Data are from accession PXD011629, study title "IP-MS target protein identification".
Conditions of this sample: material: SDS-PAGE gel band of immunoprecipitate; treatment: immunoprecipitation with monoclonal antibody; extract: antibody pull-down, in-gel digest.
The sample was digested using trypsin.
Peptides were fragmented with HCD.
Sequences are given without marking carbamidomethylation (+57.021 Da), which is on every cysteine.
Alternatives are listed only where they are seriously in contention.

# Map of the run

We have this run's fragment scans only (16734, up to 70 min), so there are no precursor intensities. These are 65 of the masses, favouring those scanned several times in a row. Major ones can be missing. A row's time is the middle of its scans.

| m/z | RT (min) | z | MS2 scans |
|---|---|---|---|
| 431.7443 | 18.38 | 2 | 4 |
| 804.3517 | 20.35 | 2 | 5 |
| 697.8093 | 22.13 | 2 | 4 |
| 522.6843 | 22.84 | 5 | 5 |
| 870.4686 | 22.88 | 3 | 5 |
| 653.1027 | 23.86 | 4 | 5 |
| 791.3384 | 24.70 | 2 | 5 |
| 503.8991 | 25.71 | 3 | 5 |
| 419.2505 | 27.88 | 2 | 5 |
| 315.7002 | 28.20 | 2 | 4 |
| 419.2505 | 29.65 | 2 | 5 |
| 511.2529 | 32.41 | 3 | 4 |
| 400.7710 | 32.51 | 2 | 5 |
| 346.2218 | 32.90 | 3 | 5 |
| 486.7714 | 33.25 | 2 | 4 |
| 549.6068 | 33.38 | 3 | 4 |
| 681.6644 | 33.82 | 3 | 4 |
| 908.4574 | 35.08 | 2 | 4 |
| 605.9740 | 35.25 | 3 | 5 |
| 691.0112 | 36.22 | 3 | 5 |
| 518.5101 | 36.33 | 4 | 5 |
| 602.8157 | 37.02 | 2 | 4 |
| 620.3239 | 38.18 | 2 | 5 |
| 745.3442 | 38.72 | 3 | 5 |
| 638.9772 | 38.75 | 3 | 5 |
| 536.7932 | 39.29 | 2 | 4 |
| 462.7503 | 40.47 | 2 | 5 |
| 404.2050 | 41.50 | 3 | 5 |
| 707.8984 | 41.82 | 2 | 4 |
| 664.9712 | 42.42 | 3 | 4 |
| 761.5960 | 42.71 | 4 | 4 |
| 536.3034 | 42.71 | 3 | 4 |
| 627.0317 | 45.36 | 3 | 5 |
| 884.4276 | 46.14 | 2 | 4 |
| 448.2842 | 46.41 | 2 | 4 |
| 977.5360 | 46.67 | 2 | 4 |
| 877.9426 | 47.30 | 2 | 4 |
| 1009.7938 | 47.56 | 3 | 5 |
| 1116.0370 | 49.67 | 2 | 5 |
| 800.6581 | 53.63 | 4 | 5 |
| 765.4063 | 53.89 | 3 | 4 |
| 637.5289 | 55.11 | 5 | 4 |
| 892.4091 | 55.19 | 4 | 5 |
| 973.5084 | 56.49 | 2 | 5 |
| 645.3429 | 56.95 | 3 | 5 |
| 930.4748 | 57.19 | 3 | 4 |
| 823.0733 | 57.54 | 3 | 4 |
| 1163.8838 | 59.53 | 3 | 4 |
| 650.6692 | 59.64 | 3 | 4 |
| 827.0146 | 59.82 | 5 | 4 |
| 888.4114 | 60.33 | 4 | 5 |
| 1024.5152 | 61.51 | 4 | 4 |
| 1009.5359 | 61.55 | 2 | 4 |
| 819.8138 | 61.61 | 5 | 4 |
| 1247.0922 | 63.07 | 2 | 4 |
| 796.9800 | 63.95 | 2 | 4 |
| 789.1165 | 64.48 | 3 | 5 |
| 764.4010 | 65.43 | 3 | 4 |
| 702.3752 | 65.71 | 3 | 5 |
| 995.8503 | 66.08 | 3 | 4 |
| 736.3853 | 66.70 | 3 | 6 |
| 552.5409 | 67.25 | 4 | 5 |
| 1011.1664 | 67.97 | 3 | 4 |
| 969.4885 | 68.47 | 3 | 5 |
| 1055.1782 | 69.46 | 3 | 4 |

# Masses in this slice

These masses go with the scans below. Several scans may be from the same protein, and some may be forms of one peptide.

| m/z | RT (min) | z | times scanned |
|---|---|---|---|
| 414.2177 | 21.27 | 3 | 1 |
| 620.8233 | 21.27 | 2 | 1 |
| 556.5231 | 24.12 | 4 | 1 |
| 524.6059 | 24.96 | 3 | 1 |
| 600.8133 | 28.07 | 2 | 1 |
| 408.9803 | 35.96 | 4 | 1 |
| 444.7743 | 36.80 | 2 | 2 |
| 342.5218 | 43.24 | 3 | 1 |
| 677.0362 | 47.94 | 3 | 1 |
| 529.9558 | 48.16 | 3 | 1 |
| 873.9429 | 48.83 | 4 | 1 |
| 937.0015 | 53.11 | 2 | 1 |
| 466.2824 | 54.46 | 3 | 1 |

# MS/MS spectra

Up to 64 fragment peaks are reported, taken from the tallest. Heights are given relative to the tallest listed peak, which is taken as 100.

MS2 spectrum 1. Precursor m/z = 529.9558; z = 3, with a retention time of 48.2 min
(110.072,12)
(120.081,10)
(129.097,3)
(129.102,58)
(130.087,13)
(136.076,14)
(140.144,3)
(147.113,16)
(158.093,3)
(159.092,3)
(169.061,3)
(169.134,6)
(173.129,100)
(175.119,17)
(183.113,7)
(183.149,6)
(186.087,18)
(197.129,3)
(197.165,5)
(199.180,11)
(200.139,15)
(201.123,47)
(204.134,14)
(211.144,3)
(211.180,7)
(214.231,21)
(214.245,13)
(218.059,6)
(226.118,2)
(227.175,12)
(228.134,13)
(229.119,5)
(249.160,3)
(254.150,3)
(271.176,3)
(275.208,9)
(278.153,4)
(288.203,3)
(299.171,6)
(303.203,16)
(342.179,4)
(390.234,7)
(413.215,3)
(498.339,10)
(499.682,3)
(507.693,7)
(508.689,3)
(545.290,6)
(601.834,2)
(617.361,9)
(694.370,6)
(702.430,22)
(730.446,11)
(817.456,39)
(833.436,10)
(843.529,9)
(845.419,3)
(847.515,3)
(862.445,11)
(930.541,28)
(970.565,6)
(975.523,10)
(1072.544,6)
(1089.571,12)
Proposed sequence: SLANLNLNNMLDKK
Confidence: very high, 98%
Ion assignments: a2 173.13, y1-H2O 129.10, b2 201.12, y1 147.11, y1-NH3 130.09, y9 1089.57, y7 862.45, y8 975.52, y2 275.21, b2-H2O 183.11, y3 390.23, y12 2+ 694.37, y9-NH3 1072.54, y9 2+ 545.29, int LAN 299.17, int NLN 342.18, b3-H2O 254.15, int ANLN 413.22, y7-NH3 845.42, y10 2+ 601.83
Further peaks fit a co-eluting peptide: KLDGFPLLR/2 at m/z 529.82, with y1 175.12, y2 288.20, y4 498.34, y6 702.43, y7 817.46, y8 930.54

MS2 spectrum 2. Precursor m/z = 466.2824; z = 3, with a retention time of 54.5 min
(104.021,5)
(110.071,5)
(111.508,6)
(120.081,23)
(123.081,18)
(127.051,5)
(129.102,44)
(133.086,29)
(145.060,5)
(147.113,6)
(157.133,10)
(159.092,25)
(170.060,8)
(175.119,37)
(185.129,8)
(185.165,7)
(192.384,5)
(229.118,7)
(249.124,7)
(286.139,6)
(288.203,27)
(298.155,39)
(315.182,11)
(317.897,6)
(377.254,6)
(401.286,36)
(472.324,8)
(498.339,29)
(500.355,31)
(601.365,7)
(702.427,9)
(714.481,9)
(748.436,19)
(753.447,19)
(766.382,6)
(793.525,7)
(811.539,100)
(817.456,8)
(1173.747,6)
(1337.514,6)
Proposed sequence: DGVWKPTLVILR
Confidence: high, 95%
Ion assignments: y7 811.54, y1 175.12, y3 401.29, y4 500.36, y2 288.20, W immonium 159.09, int WK 315.18, y6 714.48, y7-H2O 793.53, b7-H2O 766.38, a2 145.06

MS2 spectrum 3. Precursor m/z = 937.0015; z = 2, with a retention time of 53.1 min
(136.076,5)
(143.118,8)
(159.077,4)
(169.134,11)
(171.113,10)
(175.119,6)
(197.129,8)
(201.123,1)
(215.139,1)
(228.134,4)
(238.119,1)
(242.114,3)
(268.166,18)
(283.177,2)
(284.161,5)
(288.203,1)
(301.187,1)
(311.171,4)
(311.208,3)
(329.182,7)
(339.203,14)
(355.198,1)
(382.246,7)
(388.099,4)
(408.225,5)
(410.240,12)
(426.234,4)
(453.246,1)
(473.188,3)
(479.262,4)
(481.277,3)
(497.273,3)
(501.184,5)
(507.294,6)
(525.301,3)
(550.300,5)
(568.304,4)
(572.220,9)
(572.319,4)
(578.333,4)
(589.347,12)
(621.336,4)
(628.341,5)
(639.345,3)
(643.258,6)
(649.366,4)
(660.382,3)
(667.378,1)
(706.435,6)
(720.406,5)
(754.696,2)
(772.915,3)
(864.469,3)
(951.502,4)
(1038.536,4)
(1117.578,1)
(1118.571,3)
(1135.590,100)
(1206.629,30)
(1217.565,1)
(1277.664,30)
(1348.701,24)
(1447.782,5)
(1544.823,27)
Proposed sequence: AVGTPVAAAPSSGFAPGFLR
Confidence: very high, 99%
Ion assignments: y11 1135.59, y12 1206.63, y13 1277.66, y16 1544.82, y14 1348.70, int PVA 268.17, int PVAA 339.20, int PVAAA 410.24, y5 589.35, int PV-CO 169.13, b2 171.11, int PV 197.13, a2 143.12, b4 329.18, y1 175.12, b6-H2O 507.29, b9-H2O 720.41, y15 1447.78, b5-H2O 408.23, b7-H2O 578.33, int GT 159.08, b8-H2O 649.37, y11 2+ 568.30, y9 951.50, b4-H2O 311.17, y10 1038.54, b3 228.13, b5 426.23, y5-NH3 572.32, y16 2+ 772.92, y8 864.47, y11-NH3 1118.57, y6 660.38, b6 525.30, int VGTP 355.20, y11-H2O 1117.58, b8 667.38, y2 288.20, a4 301.19

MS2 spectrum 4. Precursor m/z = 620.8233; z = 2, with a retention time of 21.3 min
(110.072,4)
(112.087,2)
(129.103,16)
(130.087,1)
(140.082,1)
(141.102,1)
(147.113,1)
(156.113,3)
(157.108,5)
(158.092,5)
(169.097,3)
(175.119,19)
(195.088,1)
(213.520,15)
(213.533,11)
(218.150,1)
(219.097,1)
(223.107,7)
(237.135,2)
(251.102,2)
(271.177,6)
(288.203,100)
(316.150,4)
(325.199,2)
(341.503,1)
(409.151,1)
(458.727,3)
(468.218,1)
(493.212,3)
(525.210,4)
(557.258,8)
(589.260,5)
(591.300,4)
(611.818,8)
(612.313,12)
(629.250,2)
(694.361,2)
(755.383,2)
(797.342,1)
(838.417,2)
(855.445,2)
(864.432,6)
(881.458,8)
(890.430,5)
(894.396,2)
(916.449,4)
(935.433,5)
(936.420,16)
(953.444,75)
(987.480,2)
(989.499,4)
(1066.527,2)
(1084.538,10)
Proposed sequence: RPAPSGGASGDLR
Confidence: very high, 99%
Ion assignments: y2 288.20, b11 953.44, y1 175.12, b11-NH3 936.42, parent-NH3 2+ 612.31, y12 1084.54, parent-H2O 2+ 611.82, y2-NH3 271.18, y1-NH3 158.09, y1-H2O 157.11, b11-H2O 935.43, y10 916.45, y10 2+ 458.73, int PA 169.10, b10 838.42, b12 1066.53, b8 694.36, b3 325.20, R-NH3 immonium 112.09, b2-NH3 237.14, y11 987.48, b11-H2O 2+ 468.22, int PA-CO 141.10

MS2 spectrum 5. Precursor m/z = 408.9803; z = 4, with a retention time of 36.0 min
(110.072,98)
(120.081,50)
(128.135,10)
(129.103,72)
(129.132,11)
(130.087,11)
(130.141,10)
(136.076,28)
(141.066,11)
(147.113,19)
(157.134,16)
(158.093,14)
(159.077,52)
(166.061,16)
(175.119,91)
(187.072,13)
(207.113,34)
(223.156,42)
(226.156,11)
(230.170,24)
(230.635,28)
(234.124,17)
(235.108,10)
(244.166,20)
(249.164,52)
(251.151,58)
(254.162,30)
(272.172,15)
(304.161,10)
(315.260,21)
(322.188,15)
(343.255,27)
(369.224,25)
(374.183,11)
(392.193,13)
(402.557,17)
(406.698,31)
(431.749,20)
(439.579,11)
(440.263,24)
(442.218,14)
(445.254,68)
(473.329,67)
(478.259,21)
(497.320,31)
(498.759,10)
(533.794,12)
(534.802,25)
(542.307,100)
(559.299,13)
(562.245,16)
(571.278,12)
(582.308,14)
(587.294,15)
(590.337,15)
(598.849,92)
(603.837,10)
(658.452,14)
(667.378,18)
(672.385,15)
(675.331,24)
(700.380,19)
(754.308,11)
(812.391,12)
Proposed sequence: DALHLGFPREPRPK
Confidence: very high, 99%
Ion assignments: y9 2+ 542.31, H immonium 110.07, y10 2+ 598.85, y1-H2O 129.10, y11 3+ 445.25, int LH 251.15, y4 2+ 249.16, a2 159.08, F immonium 120.08, int LH-CO 223.16, y4 497.32, int PR 254.16, y7 2+ 440.26, y2 244.17, y7-NH3 2+ 431.75, y1 147.11, y11 2+ 667.38, y10-NH3 2+ 590.34, int ALH 322.19, b2 187.07, y9-NH3 2+ 533.79, y2-H2O 226.16, y1-NH3 130.09, b6 2+ 304.16

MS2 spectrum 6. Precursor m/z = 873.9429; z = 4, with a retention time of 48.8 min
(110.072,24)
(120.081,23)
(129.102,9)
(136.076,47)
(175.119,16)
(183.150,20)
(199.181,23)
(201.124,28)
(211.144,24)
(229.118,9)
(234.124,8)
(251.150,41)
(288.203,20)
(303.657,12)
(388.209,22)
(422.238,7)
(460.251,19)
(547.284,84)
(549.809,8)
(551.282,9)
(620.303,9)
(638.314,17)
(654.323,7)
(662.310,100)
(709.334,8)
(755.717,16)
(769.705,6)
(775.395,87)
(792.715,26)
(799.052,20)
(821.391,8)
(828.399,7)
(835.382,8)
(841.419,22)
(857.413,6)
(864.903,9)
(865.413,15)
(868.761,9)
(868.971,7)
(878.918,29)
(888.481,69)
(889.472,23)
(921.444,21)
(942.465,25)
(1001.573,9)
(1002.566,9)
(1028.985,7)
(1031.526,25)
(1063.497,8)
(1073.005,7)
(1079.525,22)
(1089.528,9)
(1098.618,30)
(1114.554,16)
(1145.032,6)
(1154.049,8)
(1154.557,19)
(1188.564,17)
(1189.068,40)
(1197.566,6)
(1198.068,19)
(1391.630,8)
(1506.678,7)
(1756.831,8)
Proposed sequence: LHHSLSFSGFPSGHHQPPGGLESPLLLDSPTSR isolated at M+1
Confidence: high, 90%
Ion assignments: y6 662.31, y7 775.40, y5 547.28, y8 888.48, b2 251.15, b23-NH3 2+ 1189.07, y10 1098.62, b16 2+ 878.92, int SL 201.12, int PL 211.14, H immonium 110.07, F immonium 120.08, b3 388.21, int PL-CO 183.15, y4 460.25, b22 2+ iso1 1154.56, b23 2+ iso1 1198.07, b23-H2O 2+ 1188.56, y1 175.12, b21 2+ 1089.53, int PPGGLE 551.28, b25 3+ 868.76, b4-H2O 2+ 229.12, y9 1001.57, b16 1756.83, y10 2+ 549.81, b22 2+ 1154.05, int PPGGL 422.24, b22 3+ 769.71, b23 2+ 1197.57

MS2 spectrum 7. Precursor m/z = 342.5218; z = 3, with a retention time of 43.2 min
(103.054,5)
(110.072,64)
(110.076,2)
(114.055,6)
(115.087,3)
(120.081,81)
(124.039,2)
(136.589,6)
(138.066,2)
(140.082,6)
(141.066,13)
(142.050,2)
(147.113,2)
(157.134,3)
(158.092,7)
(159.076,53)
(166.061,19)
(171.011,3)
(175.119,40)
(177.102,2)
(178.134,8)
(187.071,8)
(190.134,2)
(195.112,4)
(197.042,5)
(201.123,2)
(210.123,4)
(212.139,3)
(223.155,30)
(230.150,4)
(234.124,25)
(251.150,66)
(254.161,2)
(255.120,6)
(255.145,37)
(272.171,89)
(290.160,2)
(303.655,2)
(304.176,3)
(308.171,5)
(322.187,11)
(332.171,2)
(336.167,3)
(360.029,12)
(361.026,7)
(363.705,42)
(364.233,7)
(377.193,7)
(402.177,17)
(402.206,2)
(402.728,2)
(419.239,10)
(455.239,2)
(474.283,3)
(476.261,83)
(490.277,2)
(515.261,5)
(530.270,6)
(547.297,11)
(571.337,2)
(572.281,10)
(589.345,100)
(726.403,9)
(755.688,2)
Against scan 5, this peptide measures about 607.35 Da lighter. Shared peaks include scan 5's b2. Moved by the same mass, divided by the ion's charge: scan 5's y7 2+ to 136.59 (y2 2+ here), y11 2+ to 363.71 (y6 2+ here).
Proposed sequence: DALHLGFPR
Confidence: very high, 99%
Ion assignments: y5 589.35, y2 272.17, y4 476.26, F immonium 120.08, int LH 251.15, H immonium 110.07, a2 159.08, y6 2+ 363.71, y1 175.12, y2-NH3 255.15, int LH-CO 223.16, int ALH 322.19, y3 419.24, y6 726.40, b2 187.07, y1-NH3 158.09, int LHL 364.23, y2 2+ 136.59, int HLG 308.17, y3 2+ 210.12, y2-H2O 254.16, int HLGF 455.24

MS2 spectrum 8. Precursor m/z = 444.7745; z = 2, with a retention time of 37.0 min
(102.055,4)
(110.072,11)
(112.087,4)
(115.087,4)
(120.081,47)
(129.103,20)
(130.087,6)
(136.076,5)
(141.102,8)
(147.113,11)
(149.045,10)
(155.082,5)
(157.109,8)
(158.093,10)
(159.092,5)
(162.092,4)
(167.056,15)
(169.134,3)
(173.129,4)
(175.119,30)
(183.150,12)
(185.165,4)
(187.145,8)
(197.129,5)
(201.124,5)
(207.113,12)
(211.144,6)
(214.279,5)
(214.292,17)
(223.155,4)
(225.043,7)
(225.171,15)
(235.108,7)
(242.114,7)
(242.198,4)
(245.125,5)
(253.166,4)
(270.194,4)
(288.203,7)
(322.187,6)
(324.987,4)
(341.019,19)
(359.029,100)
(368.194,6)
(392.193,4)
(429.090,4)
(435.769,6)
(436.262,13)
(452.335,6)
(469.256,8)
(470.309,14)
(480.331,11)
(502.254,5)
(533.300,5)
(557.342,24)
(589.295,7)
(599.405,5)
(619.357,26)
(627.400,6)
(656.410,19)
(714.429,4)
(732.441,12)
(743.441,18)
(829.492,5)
Proposed sequence: RLPIFSR
Confidence: very high, 99%
Ion assignments: F immonium 120.08, y1 175.12, y5 619.36, parent-NH3 2+ 436.26, y6 732.44, b4 480.33, y1-NH3 158.09, y1-H2O 157.11, parent-H2O 2+ 435.77, a4 452.34, b5 627.40, y2-NH3 245.13, a5 599.41, b6 714.43, a2 242.20, b2-NH3 253.17, R-NH3 immonium 112.09, y3-NH3 392.19, b2 270.19

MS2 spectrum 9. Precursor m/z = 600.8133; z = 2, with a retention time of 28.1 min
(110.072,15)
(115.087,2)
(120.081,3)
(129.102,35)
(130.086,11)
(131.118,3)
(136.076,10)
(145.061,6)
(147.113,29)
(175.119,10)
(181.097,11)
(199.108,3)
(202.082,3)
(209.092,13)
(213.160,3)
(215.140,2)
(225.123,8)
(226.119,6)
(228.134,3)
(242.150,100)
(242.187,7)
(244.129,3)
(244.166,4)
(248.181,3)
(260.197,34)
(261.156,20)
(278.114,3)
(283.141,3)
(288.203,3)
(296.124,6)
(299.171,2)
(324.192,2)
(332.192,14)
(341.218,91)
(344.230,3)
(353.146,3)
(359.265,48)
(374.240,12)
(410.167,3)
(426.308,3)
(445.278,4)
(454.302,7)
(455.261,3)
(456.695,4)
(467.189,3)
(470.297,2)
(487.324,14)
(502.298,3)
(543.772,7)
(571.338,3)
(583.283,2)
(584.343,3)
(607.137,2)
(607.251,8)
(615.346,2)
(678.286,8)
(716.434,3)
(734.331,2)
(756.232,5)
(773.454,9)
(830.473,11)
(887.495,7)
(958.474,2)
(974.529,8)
Proposed sequence: EPSGGGGTALLNK
Confidence: very high, 99%
Ion assignments: int LLN 341.22, y1-H2O 129.10, y1 147.11, y2 261.16, y4 487.32, b2-H2O 209.09, y3 374.24, y9 830.47, y1-NH3 130.09, y8 773.45, y11 974.53, y10 887.50, b3-H2O 296.12, y2-NH3 244.13, b5-H2O 410.17, b4-H2O 353.15, y7 716.43, int SGG 202.08, b6-H2O 467.19, a2 199.11, y4-NH3 470.30

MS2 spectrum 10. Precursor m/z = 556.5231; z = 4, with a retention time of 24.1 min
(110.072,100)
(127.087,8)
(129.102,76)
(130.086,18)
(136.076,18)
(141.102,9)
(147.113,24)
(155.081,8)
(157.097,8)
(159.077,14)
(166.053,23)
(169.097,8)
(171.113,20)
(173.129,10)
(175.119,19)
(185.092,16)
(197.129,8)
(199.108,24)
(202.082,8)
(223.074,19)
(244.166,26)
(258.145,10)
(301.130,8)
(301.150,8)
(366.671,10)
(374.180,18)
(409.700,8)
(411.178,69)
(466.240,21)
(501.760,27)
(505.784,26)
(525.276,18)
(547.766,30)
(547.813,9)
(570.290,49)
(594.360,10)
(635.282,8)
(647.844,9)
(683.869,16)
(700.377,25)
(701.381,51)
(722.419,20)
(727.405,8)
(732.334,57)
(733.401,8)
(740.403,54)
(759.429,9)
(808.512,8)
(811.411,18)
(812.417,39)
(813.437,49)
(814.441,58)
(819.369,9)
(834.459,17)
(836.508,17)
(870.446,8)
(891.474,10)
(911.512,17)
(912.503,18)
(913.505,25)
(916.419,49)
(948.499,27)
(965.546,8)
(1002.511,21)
Proposed sequence: HSASNLHALAHPAPSPGSCSPK
Confidence: very high, 99%
Ion assignments: H immonium 110.07, y1-H2O 129.10, y7 732.33, b11 2+ 570.29, y9 916.42, b10 2+ 501.76, y2 244.17, y1 147.11, b10 1002.51, b9 2+ 466.24, y1-NH3 130.09, b7 2+ 374.18, y7 2+ 366.67, y8 819.37, b8 2+ 409.70, y3-H2O 2+ 157.10, y6 635.28

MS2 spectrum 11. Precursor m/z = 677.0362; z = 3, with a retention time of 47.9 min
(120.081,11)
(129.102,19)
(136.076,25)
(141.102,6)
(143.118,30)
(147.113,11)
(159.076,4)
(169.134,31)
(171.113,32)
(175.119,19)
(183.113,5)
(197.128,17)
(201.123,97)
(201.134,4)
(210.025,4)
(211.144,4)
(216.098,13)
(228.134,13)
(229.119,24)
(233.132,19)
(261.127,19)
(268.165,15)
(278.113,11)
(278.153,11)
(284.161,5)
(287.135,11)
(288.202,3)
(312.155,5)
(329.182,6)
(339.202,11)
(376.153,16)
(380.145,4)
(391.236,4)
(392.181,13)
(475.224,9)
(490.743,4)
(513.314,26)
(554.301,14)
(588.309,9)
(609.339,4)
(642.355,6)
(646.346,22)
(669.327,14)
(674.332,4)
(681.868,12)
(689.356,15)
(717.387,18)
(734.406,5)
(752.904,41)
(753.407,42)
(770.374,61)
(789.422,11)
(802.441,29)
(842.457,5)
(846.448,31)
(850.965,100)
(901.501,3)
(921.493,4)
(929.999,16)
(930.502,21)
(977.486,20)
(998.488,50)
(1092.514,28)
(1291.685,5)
Compared with scan 3, the neutral mass is about 156.10 Da heavier. Recurring here: that scan's b2, b3, b4 and y1. Moved by the same mass, divided by the ion's charge: that scan's y11 to 1291.69 (y12 here), y11 2+ to 646.35 (y12 2+ here), y16 2+ to 850.97 (y17 2+ here).
Proposed sequence: AVGTPVAAAPSSGFAPGFLRR
Confidence: very high, 99%
Ion assignments: y17 2+ 850.97, y15 2+ iso1 753.41, y15 2+ 752.90, b2 171.11, a2 143.12, y16 2+ 802.44, y12 2+ 646.35, y19 2+ iso1 930.50, y1 175.12, y14 2+ 717.39, y19 2+ 930.00, int PVA 268.17, b3 228.13, y13 2+ 681.87, F immonium 120.08, int PVAA 339.20, b4 329.18, y12 1291.69, y17-NH3 2+ 842.46, y19-NH3 2+ 921.49

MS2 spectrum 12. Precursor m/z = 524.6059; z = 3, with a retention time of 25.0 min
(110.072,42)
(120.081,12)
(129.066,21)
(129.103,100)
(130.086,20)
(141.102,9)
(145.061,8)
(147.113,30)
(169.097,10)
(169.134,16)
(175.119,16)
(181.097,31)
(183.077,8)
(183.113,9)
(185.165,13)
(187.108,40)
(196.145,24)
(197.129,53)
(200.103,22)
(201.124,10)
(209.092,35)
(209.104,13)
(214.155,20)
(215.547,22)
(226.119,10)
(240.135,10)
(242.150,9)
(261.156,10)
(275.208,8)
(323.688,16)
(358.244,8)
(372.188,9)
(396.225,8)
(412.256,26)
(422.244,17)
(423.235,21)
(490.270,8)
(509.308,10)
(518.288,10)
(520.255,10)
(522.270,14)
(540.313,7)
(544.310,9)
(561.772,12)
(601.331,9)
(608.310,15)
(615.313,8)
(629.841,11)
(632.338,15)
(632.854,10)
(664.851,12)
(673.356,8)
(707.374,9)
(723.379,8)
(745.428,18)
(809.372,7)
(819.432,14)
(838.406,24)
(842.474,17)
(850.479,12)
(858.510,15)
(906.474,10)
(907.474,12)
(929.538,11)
Compared with scan 9, this peptide measures about 371.18 Da heavier. Shared peaks include that scan's y1 and y2. Moved by the same mass: that scan's y3 to 745.43 (y6 here), y4 to 858.51 (y7 here).
Proposed sequence: EPSGGGGTALLNKENK
Confidence: very high, 99%
Ion assignments: y1-H2O 129.10, b2-H2O 209.09, y1 147.11, int ALLN 412.26, y1-NH3 130.09, y6 745.43, y7 858.51, y5 632.34, y14-NH3 2+ 664.85, y13 2+ 629.84, y8 929.54, y2 261.16, y4 518.29, y10 2+ 544.31, y12 2+ 601.33, y3-H2O 372.19, y14 2+ 673.36, y5-NH3 615.31

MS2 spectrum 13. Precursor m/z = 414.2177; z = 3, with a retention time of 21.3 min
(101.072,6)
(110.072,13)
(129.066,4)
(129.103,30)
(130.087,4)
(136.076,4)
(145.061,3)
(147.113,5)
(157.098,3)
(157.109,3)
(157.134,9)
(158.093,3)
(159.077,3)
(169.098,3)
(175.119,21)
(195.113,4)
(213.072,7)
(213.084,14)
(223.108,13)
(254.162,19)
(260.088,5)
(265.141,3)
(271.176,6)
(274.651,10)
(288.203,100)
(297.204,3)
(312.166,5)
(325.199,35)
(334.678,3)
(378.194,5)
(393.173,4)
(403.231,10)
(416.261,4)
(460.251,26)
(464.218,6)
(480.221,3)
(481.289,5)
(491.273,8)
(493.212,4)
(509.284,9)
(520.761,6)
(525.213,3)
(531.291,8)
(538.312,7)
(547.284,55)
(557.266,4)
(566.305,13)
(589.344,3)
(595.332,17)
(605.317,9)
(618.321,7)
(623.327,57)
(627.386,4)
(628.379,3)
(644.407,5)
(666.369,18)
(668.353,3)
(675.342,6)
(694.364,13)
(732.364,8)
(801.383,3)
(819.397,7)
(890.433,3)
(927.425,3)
Same neutral mass as scan 4, at another charge and at about the same time. Recurring here: scan 4's b3, b8, y1 and y2.
Proposed sequence: RPAPSGGASGDLR
Confidence: very high, 99%
Ion assignments: y2 288.20, b7 623.33, y5 547.28, b3 325.20, y4 460.25, y1 175.12, b2 254.16, a8 666.37, a7 595.33, b8 694.36, b6 566.31, y3 403.23, b6-H2O 2+ 274.65, b7-H2O 605.32, b5 509.28, b5-H2O 491.27, y8 732.36, y6 618.32, a6 538.31, y9 819.40, y7 675.34, y2-NH3 271.18, int GA-CO 101.07, a5 481.29, int SGD 260.09, b7 2+ 312.17, int GA 129.07, y1-NH3 158.09, int PA 169.10, int AS 159.08, a3 297.20, y9-H2O 801.38, y5-H2O 2+ 265.14, y1-H2O 157.11, int SG 145.06

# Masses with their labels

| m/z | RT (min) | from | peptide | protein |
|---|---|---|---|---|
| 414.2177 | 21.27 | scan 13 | RPAPSGGASGDLR | ZFP36L2 |
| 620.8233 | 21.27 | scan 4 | RPAPSGGASGDLR | ZFP36L2 |
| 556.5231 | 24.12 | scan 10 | HSASNLHALAHPAPSPGSCSPK | ZFP36L2 |
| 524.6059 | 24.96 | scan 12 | EPSGGGGTALLNKENK | ZFP36L2 |
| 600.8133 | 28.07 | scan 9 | EPSGGGGTALLNK | ZFP36L2 |
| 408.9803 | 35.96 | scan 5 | DALHLGFPREPRPK | ZFP36L2 |
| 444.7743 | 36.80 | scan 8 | RLPIFSR | ZFP36L2 (or a close relative) |
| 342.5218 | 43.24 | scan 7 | DALHLGFPR | ZFP36L2 |
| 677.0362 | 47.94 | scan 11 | AVGTPVAAAPSSGFAPGFLRR | ZFP36L2 |
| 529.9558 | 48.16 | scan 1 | SLANLNLNNMLDKK | ZFP36L2 |
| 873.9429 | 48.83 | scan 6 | LHHSLSFSGFPSGHHQPPGGLESPLLLDSPTSR isolated at M+1 | ZFP36L2 |
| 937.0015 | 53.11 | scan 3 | AVGTPVAAAPSSGFAPGFLR | ZFP36L2 |
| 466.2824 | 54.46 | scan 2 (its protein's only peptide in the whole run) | DGVWKPTLVILR | ARPC1A (rests on one peptide) |

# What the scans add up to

- Scans 1, 3, 4, 5, 6, 7, 8, 9, 10, 11, 12 and 13: 11 peptides of mRNA decay activator protein ZFP36L2 (ZFP36L2, P47974, Homo sapiens). These scans cover residues 21-77, 103-118, 222-234, 240-286 and 482-488 of its 494 residues. 1 of the peptides could also come from a close relative.